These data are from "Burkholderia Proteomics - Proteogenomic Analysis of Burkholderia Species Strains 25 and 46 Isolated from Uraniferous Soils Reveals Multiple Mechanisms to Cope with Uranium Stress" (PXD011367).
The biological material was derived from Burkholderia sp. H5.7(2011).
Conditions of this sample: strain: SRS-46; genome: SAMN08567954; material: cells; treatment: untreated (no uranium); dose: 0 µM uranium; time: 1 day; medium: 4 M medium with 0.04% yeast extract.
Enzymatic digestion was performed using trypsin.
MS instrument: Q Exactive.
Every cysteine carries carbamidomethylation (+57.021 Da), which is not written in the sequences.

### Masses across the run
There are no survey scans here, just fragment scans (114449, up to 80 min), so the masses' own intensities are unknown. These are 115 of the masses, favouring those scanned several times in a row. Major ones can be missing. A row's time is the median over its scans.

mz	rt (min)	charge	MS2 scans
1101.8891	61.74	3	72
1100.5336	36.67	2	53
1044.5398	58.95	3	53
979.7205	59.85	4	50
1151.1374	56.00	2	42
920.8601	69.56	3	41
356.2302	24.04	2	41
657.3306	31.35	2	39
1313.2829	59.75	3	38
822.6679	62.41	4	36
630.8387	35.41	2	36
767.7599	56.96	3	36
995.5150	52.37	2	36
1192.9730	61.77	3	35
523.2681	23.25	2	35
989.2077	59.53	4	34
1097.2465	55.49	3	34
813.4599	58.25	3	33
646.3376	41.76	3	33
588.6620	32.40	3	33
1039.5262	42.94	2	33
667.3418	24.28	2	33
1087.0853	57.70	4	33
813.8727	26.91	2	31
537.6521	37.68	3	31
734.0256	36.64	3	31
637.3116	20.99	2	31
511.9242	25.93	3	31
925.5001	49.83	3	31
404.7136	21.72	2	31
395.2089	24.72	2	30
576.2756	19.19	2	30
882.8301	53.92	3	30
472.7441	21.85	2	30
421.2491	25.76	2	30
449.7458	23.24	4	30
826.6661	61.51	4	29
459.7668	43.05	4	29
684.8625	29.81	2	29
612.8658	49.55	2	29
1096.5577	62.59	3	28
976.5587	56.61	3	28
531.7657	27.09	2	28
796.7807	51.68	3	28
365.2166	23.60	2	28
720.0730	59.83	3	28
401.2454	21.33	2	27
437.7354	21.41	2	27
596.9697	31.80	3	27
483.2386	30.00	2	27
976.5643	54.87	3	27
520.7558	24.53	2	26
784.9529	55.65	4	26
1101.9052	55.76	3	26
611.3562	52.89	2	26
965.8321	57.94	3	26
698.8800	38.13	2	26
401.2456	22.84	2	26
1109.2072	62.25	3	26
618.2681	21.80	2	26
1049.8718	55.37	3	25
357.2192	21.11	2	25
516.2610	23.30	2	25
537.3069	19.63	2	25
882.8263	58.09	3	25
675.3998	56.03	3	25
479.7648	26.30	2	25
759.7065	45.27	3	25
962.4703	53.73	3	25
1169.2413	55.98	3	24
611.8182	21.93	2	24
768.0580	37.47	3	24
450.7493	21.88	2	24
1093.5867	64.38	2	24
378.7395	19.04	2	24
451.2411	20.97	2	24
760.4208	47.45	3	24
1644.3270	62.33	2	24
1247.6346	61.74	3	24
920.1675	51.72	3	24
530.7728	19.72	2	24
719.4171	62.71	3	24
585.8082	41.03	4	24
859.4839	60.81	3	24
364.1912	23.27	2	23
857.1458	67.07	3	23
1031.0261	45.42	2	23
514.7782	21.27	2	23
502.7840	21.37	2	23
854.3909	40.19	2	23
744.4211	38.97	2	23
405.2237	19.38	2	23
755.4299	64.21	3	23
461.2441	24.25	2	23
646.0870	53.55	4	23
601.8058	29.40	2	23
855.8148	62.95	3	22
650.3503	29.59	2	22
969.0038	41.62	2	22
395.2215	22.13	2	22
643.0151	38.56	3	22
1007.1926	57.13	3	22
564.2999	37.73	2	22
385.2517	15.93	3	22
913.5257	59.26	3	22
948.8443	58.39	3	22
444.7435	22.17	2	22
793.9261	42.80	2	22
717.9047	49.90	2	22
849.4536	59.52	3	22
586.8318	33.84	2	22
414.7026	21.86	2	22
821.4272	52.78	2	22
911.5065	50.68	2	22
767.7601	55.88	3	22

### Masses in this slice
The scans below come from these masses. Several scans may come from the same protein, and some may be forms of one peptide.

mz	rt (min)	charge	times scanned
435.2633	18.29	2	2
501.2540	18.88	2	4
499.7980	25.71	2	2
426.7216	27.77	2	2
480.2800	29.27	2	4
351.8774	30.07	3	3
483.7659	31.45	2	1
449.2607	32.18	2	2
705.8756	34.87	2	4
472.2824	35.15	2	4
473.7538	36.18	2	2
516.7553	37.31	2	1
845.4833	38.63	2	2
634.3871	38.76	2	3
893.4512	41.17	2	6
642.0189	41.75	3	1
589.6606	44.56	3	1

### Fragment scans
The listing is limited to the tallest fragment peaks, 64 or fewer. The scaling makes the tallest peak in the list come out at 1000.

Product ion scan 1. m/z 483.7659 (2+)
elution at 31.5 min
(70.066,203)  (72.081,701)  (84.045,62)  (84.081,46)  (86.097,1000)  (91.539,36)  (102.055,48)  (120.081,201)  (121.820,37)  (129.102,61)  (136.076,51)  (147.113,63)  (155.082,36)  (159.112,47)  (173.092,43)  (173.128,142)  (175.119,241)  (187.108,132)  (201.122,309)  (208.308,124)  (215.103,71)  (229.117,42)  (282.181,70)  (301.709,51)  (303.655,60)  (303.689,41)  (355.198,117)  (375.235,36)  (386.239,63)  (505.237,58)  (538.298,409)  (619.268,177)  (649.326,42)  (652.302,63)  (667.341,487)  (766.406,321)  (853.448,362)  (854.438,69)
Best candidate: LSVEYTVR (prob. 0.99)
Protein: Alpha-2-macroglobulin (WL73_28320, A0A119M7U7, Burkholderia ubonensis)
Fragment assignments: 86.097 Imm-L/I, 72.081 Imm-V, 667.341 y5, 538.298 y4, 853.448 y7, 766.406 y6, 201.122 b2, 175.119 y1, 173.128 a2, 187.108 internal-SV, 282.181 b3-H2O, 84.045 Imm-E-H2O, 136.076 Imm-Y, 102.055 Imm-E, 159.112 internal-SV-CO, 649.326 y5-H2O, 229.117 internal-VE, 375.235 y3

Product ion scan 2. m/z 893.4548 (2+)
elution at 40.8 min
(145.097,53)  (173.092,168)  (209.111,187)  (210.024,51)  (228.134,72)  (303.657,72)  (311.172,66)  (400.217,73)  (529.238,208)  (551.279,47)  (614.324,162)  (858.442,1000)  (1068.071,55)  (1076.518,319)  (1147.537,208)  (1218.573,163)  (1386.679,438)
Best candidate: unidentified

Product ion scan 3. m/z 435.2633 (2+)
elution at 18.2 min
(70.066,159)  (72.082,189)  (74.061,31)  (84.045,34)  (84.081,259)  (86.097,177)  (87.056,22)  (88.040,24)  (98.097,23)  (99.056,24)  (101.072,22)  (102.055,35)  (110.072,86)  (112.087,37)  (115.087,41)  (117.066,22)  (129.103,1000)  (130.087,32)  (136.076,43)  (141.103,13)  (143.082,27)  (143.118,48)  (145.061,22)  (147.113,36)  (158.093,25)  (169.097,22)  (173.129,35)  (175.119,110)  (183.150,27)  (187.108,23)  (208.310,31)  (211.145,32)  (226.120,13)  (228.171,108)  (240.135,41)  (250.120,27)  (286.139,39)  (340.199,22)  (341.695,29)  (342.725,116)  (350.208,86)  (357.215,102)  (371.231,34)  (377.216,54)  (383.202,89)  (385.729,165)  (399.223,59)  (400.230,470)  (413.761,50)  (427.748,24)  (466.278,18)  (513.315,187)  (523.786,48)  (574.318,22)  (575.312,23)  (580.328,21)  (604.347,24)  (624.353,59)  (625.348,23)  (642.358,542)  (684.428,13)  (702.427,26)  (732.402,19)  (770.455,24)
Best candidate: unknown

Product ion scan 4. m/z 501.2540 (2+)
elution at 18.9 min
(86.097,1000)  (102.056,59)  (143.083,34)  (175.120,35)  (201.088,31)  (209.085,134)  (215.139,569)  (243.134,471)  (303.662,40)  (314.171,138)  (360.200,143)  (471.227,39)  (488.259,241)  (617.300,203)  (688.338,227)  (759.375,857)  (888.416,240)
Best candidate: IEAAEQGGAR (prob. 0.99)
Protein: Alpha-2-macroglobulin (WL73_28320, A0A119M7U7, Burkholderia ubonensis)
Fragment assignments: 86.097 Imm-L/I, 759.375 y8, 215.139 a2, 243.134 b2, 488.259 y5, 888.416 y9, 688.338 y7, 617.300 y6, 360.200 y4, 314.171 b3, 102.056 Imm-E, 471.227 y5-NH3, 175.120 y1, 143.083 internal-AA, 201.088 internal-EA

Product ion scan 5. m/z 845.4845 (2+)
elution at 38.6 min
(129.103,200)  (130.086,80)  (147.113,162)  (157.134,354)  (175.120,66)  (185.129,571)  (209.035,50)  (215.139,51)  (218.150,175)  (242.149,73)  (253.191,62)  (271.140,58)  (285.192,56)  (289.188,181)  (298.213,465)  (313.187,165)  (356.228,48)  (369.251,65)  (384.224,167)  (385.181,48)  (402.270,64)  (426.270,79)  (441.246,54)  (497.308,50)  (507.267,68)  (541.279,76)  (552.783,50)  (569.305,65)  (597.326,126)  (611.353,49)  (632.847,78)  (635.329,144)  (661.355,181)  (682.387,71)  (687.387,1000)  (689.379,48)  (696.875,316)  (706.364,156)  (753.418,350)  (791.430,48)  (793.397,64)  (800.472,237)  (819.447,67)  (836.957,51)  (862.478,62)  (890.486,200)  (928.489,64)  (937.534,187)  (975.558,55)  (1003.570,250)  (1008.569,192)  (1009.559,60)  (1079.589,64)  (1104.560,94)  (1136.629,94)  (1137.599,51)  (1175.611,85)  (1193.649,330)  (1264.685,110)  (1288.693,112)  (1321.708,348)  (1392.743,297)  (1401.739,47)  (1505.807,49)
Best candidate: AIIAGAGGAAHLPGMLAAK (prob. 0.99)
Protein: N5-carboxyaminoimidazole ribonucleotide mutase (purE, A0A8I1DP07, Burkholderia cepacia)
Fragment assignments: 687.387 y7, 185.129 b2, 298.213 b3, 157.134 a2, 1321.708 y15, 1193.649 y13, 696.875 y16++, 1392.743 y16, 1003.570 b12, 800.472 y8, 890.486 b11, 129.103 y1-H2O, 1008.569 y10, 937.534 y9, 289.188 y3, 661.355 y15++, 218.150 y2, 313.187 internal-IAGA, 147.113 y1, 597.326 y13++, 1288.693 b15, 1264.685 y14, 1136.629 y12, 130.086 y1-NH3, 426.270 b5, 632.847 y14++, 541.279 internal-PGMLAA, 242.149 internal-IAG, 682.387 b9, 369.251 b4, 402.270 y4, 836.957 prec-NH3++, 497.308 b6, 611.353 b8

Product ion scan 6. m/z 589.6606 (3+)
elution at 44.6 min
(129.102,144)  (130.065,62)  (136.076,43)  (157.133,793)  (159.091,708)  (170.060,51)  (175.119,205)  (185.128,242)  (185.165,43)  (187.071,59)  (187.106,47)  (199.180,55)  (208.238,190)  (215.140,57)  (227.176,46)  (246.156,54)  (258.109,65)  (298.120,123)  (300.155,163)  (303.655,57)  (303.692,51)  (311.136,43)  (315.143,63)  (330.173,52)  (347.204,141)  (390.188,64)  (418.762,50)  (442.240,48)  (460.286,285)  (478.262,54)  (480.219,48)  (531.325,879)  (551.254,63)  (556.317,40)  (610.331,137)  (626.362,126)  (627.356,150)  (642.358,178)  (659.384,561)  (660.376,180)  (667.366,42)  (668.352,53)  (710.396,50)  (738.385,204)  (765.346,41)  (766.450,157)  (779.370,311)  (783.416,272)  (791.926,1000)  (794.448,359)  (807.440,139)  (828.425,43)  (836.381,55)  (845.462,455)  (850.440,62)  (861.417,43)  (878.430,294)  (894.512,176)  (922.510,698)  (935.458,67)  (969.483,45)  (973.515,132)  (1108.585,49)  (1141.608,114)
Best candidate: AIGLRDPAQWQALTAR (prob. 0.99)
Protein: Alpha-2-macroglobulin (WL73_28320, A0A119M7U7, Burkholderia ubonensis)
Fragment assignments: 791.926 y14++, 531.325 y5, 157.133 a2, 159.091 Imm-W, 922.510 b9, 659.384 y6, 845.462 y7, 794.448 b8, 460.286 y4, 783.416 y14-NH3++, 185.128 b2, 175.119 y1, 642.358 y6-NH3, 894.512 a9, 347.204 y3, 973.515 y8, 626.362 b6, 1141.608 y10, 315.143 internal-QW, 215.140 internal-LT, 478.262 y8-H2O++, 246.156 y2, 330.173 y3-NH3, 1108.585 b10, 442.240 internal-GLRD

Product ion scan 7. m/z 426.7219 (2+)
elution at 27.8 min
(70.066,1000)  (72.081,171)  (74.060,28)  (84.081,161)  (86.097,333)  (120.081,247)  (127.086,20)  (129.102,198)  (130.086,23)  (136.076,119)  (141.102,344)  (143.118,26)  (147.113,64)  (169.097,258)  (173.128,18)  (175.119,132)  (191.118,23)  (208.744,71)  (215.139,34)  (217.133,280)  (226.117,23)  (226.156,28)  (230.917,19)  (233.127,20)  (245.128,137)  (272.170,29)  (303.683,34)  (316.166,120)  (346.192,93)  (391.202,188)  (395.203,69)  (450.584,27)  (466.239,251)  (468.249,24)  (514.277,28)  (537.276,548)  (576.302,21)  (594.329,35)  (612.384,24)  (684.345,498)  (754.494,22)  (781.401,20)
Best candidate: APFAAGYR (prob. 0.99)
Protein: Alpha-2-macroglobulin (WL73_28320, A0A119M7U7, Burkholderia ubonensis)
Fragment assignments: 70.066 Imm-P, 537.276 y5, 684.345 y6, 141.102 a2, 217.133 internal-PF-CO, 169.097 b2, 466.239 y4, 120.081 Imm-F, 391.202 y7++, 245.128 internal-PF, 175.119 y1, 316.166 b3, 136.076 Imm-Y, 395.203 y3, 781.401 y7

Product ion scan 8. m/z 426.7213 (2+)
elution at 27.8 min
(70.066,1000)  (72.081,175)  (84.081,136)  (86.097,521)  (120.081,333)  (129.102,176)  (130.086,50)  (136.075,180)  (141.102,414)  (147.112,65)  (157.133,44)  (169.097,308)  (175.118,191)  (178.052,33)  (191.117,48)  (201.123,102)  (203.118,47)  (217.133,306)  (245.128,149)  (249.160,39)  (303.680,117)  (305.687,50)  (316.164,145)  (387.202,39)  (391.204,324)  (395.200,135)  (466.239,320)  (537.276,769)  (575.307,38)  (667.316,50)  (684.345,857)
Same precursor as scan 7 and at about the same time. Recurring here: scan 7's b2, b3, y1, y3, y4, y5, y6 and y7++.
Best candidate: APFAAGYR (prob. 0.99)
Protein: Alpha-2-macroglobulin (WL73_28320, A0A119M7U7, Burkholderia ubonensis)
Fragment assignments: 70.066 Imm-P, 684.345 y6, 537.276 y5, 141.102 a2, 120.081 Imm-F, 391.204 y7++, 466.239 y4, 169.097 b2, 217.133 internal-PF-CO, 175.118 y1, 136.075 Imm-Y, 245.128 internal-PF, 316.164 b3, 395.200 y3, 667.316 y6-NH3, 387.202 b4

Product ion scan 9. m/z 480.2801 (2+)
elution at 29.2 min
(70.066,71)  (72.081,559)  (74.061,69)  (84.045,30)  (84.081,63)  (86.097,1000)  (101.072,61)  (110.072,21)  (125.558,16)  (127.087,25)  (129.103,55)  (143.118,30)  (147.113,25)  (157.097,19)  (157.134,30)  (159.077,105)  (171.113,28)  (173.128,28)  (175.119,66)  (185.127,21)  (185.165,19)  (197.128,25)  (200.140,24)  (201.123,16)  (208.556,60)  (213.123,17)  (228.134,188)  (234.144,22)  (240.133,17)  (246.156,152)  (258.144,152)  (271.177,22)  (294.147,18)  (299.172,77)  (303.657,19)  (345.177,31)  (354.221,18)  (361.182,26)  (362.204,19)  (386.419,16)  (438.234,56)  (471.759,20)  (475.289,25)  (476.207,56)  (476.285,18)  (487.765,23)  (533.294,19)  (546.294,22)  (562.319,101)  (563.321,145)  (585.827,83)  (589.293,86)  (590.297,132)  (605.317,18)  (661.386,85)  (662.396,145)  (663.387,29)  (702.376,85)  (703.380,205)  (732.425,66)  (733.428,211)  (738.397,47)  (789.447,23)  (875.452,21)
Best candidate: GGIAVSLQSK (prob. 0.99)
Protein: Alpha-2-macroglobulin (WL73_28320, A0A119M7U7, Burkholderia ubonensis)
Fragment assignments: 86.097 Imm-L/I, 72.081 Imm-V, 228.134 b3, 562.319 y5, 661.386 y6, 299.172 b4, 732.425 y7, 84.081 Imm-K-NH3, 101.072 Imm-Q, 129.103 y1-H2O, 345.177 y3-NH3, 84.045 Imm-Q-NH3, 143.118 internal-GI-CO, 157.134 internal-IA-CO, 171.113 internal-GI, 173.128 internal-SL-CO, 147.113 y1, 475.289 y4, 200.140 a3, 271.177 a4, 234.144 y2, 185.127 internal-IA, 362.204 y3, 201.123 internal-SL
Likely interfering peptide: TGVLIDDAR, charge 2, m/z 480.26; its peaks: 159.077 b2, 175.119 y1, 246.156 y2, 258.144 b3, 361.182 y3, 476.207 y4, 589.293 y5, 702.376 y6

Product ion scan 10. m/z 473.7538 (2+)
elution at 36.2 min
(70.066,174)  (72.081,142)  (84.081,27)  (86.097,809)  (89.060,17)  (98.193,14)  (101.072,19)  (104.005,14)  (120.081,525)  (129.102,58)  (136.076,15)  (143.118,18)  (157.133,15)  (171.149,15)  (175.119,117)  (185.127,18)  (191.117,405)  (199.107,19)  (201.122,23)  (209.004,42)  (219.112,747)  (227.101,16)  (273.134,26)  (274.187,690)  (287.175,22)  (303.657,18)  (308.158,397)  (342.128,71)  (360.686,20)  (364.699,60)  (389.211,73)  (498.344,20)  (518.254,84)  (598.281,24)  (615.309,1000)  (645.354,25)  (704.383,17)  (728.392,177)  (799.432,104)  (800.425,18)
Best candidate: FALPEDVR (prob. 0.99)
Protein: Alpha-2-macroglobulin (WL73_28320, A0A119M7U7, Burkholderia ubonensis)
Fragment assignments: 615.309 y5, 86.097 Imm-L/I, 219.112 b2, 274.187 y2, 120.081 Imm-F, 191.117 a2, 308.158 y5++, 728.392 y6, 70.066 Imm-P, 72.081 Imm-V, 175.119 y1, 799.432 y7, 518.254 y4, 389.211 y3, 342.128 internal-PED, 364.699 y6++, 598.281 y5-NH3, 199.107 internal-PE-CO, 185.127 internal-AL, 227.101 internal-PE, 157.133 internal-AL-CO

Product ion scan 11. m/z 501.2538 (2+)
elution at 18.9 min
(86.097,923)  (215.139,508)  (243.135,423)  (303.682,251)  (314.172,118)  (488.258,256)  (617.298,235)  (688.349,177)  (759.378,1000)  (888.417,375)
Same precursor as scan 4 and at about the same time. Shared peaks include scan 4's b2, b3, y5, y6, y7, y8 and y9.
Best candidate: IEAAEQGGAR (prob. 0.99)
Protein: Alpha-2-macroglobulin (WL73_28320, A0A119M7U7, Burkholderia ubonensis)
Fragment assignments: 759.378 y8, 86.097 Imm-L/I, 215.139 a2, 243.135 b2, 888.417 y9, 488.258 y5, 617.298 y6, 688.349 y7, 314.172 b3

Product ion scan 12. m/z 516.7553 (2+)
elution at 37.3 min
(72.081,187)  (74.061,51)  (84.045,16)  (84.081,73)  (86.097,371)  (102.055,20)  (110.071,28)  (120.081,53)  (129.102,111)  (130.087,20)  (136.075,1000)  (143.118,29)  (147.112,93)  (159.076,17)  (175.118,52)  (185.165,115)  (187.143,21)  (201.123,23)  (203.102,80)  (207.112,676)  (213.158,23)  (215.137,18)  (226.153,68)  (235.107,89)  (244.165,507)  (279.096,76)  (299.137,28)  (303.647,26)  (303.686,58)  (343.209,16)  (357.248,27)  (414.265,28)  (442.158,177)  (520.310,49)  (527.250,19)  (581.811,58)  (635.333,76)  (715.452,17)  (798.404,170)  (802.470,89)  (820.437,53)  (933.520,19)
Best candidate: AYYDYLPK (prob. 0.99)
Protein: Alpha-2-macroglobulin (WL73_28320, A0A119M7U7, Burkholderia ubonensis)
Fragment assignments: 136.075 Imm-Y, 207.112 a2, 244.165 y2, 86.097 Imm-L/I, 442.158 internal-YYD, 798.404 y6, 129.102 y1-H2O, 147.112 y1, 235.107 b2, 635.333 y5, 279.096 internal-YD, 84.081 Imm-K-NH3, 226.153 y2-H2O, 520.310 y4, 357.248 y3, 130.087 y1-NH3

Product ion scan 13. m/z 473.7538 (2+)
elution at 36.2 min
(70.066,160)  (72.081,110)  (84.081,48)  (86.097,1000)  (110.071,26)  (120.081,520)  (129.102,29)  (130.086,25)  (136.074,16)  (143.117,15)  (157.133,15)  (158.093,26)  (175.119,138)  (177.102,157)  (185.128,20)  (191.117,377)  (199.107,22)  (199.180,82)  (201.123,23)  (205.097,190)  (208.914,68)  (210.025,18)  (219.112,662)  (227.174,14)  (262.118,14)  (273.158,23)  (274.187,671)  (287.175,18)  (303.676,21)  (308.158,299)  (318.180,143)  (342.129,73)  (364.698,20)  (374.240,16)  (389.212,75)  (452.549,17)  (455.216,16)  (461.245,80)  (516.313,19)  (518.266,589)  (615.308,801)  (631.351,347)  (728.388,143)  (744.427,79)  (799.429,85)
The same precursor as scan 10 and at about the same time. The peaks in common include scan 10's y1, y2, y3, y5, y5++, y6, y6++ and y7.
Best candidate: FALPEDVR (prob. 0.99)
Protein: Alpha-2-macroglobulin (WL73_28320, A0A119M7U7, Burkholderia ubonensis)
Fragment assignments: 86.097 Imm-L/I, 615.308 y5, 274.187 y2, 219.112 b2, 120.081 Imm-F, 191.117 a2, 308.158 y5++, 70.066 Imm-P, 728.388 y6, 175.119 y1, 72.081 Imm-V, 799.429 y7, 389.212 y3, 342.129 internal-PED, 158.093 y1-NH3, 364.698 y6++, 185.128 internal-AL, 455.216 internal-LPED, 157.133 internal-AL-CO

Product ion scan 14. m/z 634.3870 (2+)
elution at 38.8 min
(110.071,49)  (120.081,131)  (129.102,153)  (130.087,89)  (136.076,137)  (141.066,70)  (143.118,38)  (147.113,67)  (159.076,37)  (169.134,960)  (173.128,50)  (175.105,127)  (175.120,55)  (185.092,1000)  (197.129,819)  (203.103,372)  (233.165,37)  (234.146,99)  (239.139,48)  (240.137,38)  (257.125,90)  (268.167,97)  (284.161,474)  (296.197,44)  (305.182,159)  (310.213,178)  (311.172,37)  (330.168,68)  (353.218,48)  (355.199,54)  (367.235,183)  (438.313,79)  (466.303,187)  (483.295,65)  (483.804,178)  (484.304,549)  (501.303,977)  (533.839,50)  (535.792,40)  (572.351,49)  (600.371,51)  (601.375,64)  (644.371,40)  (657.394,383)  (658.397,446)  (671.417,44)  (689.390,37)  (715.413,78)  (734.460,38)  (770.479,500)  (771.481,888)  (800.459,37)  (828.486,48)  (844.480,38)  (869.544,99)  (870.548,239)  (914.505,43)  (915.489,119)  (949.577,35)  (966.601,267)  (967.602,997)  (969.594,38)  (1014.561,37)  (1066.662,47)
Best candidate: TTVPVLGVPVASK (prob. 0.99)
Protein: N5-carboxyaminoimidazole ribonucleotide mutase (purE, A0A8I1DP07, Burkholderia cepacia)
Fragment assignments: 185.092 b2-H2O, 501.303 y5, 770.479 y8, 284.161 b3-H2O, 657.394 y7, 203.103 b2, 966.601 y10, 466.303 internal-PVLGV, 367.235 internal-PVLG, 310.213 internal-PVL, 483.804 y10++, 305.182 y3, 129.102 y1-H2O, 175.105 a2, 234.146 y2, 869.544 y9, 268.167 internal-PVA, 130.087 y1-NH3, 147.113 y1, 483.295 y5-H2O, 355.199 internal-PVAS, 600.371 y6, 353.218 internal-GVPV, 296.197 internal-VPV, 949.577 y10-NH3

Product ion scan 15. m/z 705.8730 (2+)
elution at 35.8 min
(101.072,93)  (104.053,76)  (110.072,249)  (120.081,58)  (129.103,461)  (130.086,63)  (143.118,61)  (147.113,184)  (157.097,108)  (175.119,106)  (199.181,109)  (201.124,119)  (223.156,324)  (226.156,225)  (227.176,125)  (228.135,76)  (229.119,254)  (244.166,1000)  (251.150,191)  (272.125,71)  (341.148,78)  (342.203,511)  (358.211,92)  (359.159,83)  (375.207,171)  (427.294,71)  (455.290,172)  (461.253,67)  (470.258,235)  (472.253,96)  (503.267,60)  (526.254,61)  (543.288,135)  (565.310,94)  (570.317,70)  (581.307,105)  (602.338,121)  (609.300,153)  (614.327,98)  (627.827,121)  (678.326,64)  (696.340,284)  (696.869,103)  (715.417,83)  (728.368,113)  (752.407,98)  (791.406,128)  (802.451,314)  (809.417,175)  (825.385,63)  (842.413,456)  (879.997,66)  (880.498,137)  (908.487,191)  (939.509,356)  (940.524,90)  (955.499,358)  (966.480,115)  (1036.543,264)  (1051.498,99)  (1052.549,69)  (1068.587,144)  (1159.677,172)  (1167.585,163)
Best candidate: GVDSLHSIVQMPK (prob. 0.99)
Protein: N5-carboxyaminoimidazole ribonucleotide mutase (purE, A0A8I1DP07, Burkholderia cepacia)
Fragment assignments: 244.166 y2, 129.103 a2, 939.509 y8, 223.156 internal-LH-CO, 802.451 y7, 1036.543 b10, 110.072 Imm-H, 470.258 y8++, 226.156 y2-H2O, 251.150 internal-LH, 908.487 b9, 147.113 y1, 809.417 b8, 375.207 y3, 1167.585 b11, 609.300 b6, 791.406 b8-H2O, 627.827 y11++, 602.338 y5, 201.124 internal-SL, 157.097 b2, 581.307 a6, 696.869 prec-H2O++, 101.072 Imm-Q, 358.211 y6++, 359.159 b4, 715.417 y6, 341.148 b4-H2O, 104.053 Imm-M, 228.135 internal-VQ, 272.125 b3, 570.317 y10++, 461.253 y8-H2O++, 678.326 b7-H2O, 130.086 y1-NH3, 503.267 y4

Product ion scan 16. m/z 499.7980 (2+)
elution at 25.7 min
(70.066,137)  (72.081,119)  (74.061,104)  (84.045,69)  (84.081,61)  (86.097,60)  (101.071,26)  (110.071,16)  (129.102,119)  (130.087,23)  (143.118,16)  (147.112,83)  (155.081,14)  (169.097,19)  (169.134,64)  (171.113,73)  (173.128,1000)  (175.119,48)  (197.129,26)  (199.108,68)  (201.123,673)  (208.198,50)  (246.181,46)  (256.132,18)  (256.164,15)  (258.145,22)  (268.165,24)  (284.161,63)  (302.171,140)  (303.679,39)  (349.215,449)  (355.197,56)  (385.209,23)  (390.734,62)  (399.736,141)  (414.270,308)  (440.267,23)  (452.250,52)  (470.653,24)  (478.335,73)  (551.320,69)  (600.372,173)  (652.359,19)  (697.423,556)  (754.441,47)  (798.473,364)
Best candidate: TVTPVSPAVK (prob. 0.99)
Protein: Alpha-2-macroglobulin (WL73_28320, A0A119M7U7, Burkholderia ubonensis)
Fragment assignments: 173.128 a2, 201.123 b2, 697.423 y7, 349.215 y7++, 798.473 y8, 414.270 y4, 600.372 y6, 399.736 y8++, 302.171 b3, 70.066 Imm-P, 129.102 y1-H2O, 72.081 Imm-V, 74.061 a1, 147.112 y1, 171.113 internal-AV, 551.320 internal-PVSPAV, 199.108 internal-TP, 169.134 internal-PV-CO, 284.161 b3-H2O, 390.734 y8-H2O++, 84.081 Imm-K-NH3, 355.197 internal-VSPA, 452.250 internal-PVSPA, 246.181 y2, 197.129 internal-PV, 268.165 internal-PAV, 440.267 y9-H2O++, 130.087 y1-NH3, 385.209 internal-TPVS, 169.097 internal-PA, 143.118 internal-AV-CO

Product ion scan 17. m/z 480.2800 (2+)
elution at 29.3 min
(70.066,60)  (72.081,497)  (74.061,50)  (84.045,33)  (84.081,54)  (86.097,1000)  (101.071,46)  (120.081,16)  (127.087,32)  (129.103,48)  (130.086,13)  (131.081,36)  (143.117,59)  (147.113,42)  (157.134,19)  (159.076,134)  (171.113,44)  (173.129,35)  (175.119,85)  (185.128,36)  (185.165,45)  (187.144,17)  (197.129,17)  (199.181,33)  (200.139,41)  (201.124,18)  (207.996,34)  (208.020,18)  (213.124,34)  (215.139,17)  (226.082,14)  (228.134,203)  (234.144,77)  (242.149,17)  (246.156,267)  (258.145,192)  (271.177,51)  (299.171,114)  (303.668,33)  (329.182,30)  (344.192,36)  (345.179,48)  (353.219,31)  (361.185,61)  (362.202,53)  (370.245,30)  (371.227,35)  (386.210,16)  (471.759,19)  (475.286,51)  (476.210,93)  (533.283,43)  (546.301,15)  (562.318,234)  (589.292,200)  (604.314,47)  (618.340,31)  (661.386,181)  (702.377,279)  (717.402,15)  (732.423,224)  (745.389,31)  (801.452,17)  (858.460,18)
Same precursor as scan 9 and at about the same time. Recurring here: that scan's b4, y1, y2, y3, y4, y5, y6 and y7.
Best candidate: GGIAVSLQSK (prob. 0.99)
Protein: Alpha-2-macroglobulin (WL73_28320, A0A119M7U7, Burkholderia ubonensis)
Fragment assignments: 86.097 Imm-L/I, 72.081 Imm-V, 562.318 y5, 732.423 y7, 228.134 b3, 661.386 y6, 299.171 b4, 234.144 y2, 143.117 internal-GI-CO, 84.081 Imm-K-NH3, 362.202 y3, 271.177 a4, 475.286 y4, 129.103 y1-H2O, 345.179 y3-NH3, 101.071 Imm-Q, 171.113 internal-GI, 147.113 y1, 200.139 a3, 344.192 y3-H2O, 185.128 internal-IA, 173.129 internal-SL-CO, 84.045 Imm-Q-NH3, 329.182 internal-SLQ, 157.134 internal-IA-CO, 201.124 internal-SL, 242.149 internal-LQ, 130.086 y1-NH3
Likely interfering peptide: TGVLIDDAR, charge 2, m/z 480.26; its peaks: 159.076 b2, 175.119 y1, 246.156 y2, 258.145 b3, 361.185 y3, 371.227 b4, 476.210 y4, 589.292 y5, 702.377 y6

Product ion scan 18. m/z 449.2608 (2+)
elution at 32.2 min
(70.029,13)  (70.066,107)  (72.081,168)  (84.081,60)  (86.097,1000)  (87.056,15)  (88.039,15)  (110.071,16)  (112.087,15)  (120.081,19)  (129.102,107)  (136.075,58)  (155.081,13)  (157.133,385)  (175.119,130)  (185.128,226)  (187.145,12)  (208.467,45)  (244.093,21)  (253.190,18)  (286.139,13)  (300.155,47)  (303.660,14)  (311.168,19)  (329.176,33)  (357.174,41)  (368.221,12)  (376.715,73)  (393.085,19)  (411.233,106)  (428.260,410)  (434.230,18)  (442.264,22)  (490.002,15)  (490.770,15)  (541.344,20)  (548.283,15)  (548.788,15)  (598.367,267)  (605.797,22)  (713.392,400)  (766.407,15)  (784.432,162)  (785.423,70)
Best candidate: LADGLPGVR (prob. 0.99)
Protein: Alpha-2-macroglobulin (WL73_28320, A0A119M7U7, Burkholderia ubonensis)
Fragment assignments: 86.097 Imm-L/I, 428.260 y4, 713.392 y7, 157.133 a2, 598.367 y6, 185.128 b2, 72.081 Imm-V, 784.432 y8, 175.119 y1, 70.066 Imm-P, 411.233 y4-NH3, 300.155 b3, 357.174 b4, 244.093 internal-ADG, 541.344 y5, 88.039 Imm-D, 112.087 Imm-R-NH3, 286.139 internal-DGL, 155.081 internal-PG

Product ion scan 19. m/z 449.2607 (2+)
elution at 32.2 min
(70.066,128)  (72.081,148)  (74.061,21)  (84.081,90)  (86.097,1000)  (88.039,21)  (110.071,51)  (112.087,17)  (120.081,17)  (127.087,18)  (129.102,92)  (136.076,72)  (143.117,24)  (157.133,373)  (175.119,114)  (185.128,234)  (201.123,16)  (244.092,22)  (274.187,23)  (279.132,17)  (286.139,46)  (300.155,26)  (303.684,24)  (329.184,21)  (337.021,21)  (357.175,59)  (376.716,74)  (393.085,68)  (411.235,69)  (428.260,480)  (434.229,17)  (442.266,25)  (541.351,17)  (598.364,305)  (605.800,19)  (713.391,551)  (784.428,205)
Same precursor as scan 18 and at about the same time. Shared peaks include that scan's b2, b3, b4, y1, y4, y6, y7 and y8.
Best candidate: LADGLPGVR (prob. 0.99)
Protein: Alpha-2-macroglobulin (WL73_28320, A0A119M7U7, Burkholderia ubonensis)
Fragment assignments: 86.097 Imm-L/I, 713.391 y7, 428.260 y4, 157.133 a2, 598.364 y6, 185.128 b2, 784.428 y8, 72.081 Imm-V, 70.066 Imm-P, 175.119 y1, 411.235 y4-NH3, 357.175 b4, 286.139 internal-DGL, 300.155 b3, 274.187 y2, 244.092 internal-ADG, 88.039 Imm-D, 329.184 a4, 112.087 Imm-R-NH3

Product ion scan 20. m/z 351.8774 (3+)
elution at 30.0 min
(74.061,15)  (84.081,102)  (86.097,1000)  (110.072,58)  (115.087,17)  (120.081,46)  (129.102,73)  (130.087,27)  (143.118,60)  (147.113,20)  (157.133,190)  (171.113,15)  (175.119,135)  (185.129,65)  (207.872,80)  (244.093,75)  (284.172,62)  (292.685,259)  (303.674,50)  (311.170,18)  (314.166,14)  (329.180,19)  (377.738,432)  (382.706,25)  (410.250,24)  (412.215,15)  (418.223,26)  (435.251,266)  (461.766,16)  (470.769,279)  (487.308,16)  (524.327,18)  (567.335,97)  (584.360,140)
Against scan 18, the neutral mass is about 156.10 Da heavier. Shared peaks include that scan's b2 and y1. Shifted by that mass: scan 18's y4 to 584.360 (y5 here).
Best candidate: LADGLPGVRR (prob. 0.99)
Protein: Alpha-2-macroglobulin (WL73_28320, A0A119M7U7, Burkholderia ubonensis)
Fragment assignments: 86.097 Imm-L/I, 377.738 y7++, 470.769 y9++, 435.251 y8++, 292.685 y5++, 157.133 a2, 584.360 y5, 175.119 y1, 567.335 y5-NH3, 244.093 internal-ADG, 185.129 b2, 284.172 y5-NH3++, 143.118 internal-GL-CO, 410.250 internal-PGVR, 487.308 y4, 461.766 y9-H2O++, 171.113 internal-GL

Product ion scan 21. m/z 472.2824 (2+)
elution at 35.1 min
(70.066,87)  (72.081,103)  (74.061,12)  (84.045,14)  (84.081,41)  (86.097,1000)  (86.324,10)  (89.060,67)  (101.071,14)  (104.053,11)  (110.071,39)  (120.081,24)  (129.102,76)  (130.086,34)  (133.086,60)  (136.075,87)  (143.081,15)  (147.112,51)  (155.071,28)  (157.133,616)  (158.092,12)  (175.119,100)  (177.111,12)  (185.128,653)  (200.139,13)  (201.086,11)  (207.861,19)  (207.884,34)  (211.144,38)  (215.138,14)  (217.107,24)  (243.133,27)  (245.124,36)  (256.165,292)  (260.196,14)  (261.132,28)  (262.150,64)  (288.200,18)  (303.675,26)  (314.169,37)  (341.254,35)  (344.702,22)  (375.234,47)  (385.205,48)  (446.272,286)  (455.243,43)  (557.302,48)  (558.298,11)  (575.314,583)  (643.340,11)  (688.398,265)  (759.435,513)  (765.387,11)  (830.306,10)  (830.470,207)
Best candidate: LAAIEALSR (prob. 0.99)
Protein: Alpha-2-macroglobulin (WL73_28320, A0A119M7U7, Burkholderia ubonensis)
Fragment assignments: 86.097 Imm-L/I, 185.128 b2, 157.133 a2, 575.314 y5, 759.435 y7, 256.165 b3, 446.272 y4, 688.398 y6, 830.470 y8, 175.119 y1, 262.150 y2, 557.302 y5-H2O, 385.205 internal-AAIE, 375.234 y3, 314.169 internal-AIE, 245.124 y2-NH3, 243.133 internal-IE, 344.702 y6++, 143.081 internal-AA, 84.045 Imm-E-H2O, 215.138 internal-IE-CO, 158.092 y1-NH3, 201.086 internal-EA

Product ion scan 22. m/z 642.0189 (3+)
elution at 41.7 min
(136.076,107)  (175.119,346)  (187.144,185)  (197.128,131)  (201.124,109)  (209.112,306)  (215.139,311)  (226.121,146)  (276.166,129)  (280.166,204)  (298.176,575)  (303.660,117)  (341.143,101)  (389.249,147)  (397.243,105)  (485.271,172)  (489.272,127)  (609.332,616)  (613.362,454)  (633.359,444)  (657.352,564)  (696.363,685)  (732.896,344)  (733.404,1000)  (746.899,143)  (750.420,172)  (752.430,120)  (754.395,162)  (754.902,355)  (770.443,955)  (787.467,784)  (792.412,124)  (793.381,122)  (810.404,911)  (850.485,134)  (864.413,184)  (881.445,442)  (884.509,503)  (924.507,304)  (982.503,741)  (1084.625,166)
Best candidate: no reliable match

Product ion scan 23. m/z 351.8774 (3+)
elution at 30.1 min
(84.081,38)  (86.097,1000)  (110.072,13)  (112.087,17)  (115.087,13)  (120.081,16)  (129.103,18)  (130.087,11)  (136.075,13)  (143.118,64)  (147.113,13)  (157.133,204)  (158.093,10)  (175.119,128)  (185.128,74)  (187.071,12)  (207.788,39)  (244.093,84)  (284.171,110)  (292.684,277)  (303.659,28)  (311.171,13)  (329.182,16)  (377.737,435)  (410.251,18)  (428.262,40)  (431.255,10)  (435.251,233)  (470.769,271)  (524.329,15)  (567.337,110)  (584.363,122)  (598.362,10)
Same precursor as scan 20 and at about the same time. The peaks in common include that scan's b2, y1, y5, y5++, y7++, y8++ and y9++.
Best candidate: LADGLPGVRR (prob. 0.99)
Protein: Alpha-2-macroglobulin (WL73_28320, A0A119M7U7, Burkholderia ubonensis)
Fragment assignments: 86.097 Imm-L/I, 377.737 y7++, 292.684 y5++, 470.769 y9++, 435.251 y8++, 157.133 a2, 175.119 y1, 584.363 y5, 284.171 y5-NH3++, 567.337 y5-NH3, 244.093 internal-ADG, 185.128 b2, 410.251 internal-PGVR, 112.087 Imm-R-NH3, 187.071 internal-AD, 431.255 b9-H2O++, 158.093 y1-NH3

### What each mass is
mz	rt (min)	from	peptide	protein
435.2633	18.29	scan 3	unassigned	-
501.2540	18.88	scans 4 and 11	IEAAEQGGAR	Alpha-2-macroglobulin (A0A119M7U7)
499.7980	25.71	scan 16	TVTPVSPAVK	Alpha-2-macroglobulin (A0A119M7U7)
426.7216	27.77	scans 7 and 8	APFAAGYR	Alpha-2-macroglobulin (A0A119M7U7)
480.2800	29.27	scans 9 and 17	GGIAVSLQSK	Alpha-2-macroglobulin (A0A119M7U7)
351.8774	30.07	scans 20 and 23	LADGLPGVRR	Alpha-2-macroglobulin (A0A119M7U7)
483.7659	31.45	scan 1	LSVEYTVR	Alpha-2-macroglobulin (A0A119M7U7)
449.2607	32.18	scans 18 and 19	LADGLPGVR	Alpha-2-macroglobulin (A0A119M7U7)
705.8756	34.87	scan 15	GVDSLHSIVQMPK	purE
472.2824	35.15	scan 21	LAAIEALSR	Alpha-2-macroglobulin (A0A119M7U7)
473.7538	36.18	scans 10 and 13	FALPEDVR	Alpha-2-macroglobulin (A0A119M7U7)
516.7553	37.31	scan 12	AYYDYLPK	Alpha-2-macroglobulin (A0A119M7U7)
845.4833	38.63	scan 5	AIIAGAGGAAHLPGMLAAK	purE
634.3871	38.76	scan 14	TTVPVLGVPVASK	purE
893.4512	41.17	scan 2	unassigned	-
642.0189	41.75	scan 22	unassigned	-
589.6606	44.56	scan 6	AIGLRDPAQWQALTAR	Alpha-2-macroglobulin (A0A119M7U7)

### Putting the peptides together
- Scans 1, 4, 6, 7, 8, 9, 10, 11, 12, 13, 16, 17, 18, 19, 20, 21 and 23: 11 peptides of Alpha-2-macroglobulin (WL73_28320, A0A119M7U7, Burkholderia ubonensis). These scans cover residues 1438-1447, 1498-1517, 1534-1549, 1595-1602, 1633-1641, 1867-1874, 1878-1887, 1959-1966 and 1969-1976 of its 2017 residues.
- Scans 5, 14 and 15: 3 peptides of N5-carboxyaminoimidazole ribonucleotide mutase (purE, A0A8I1DP07, Burkholderia cepacia). These scans cover residues 70-101 and 105-117 of its 173 residues.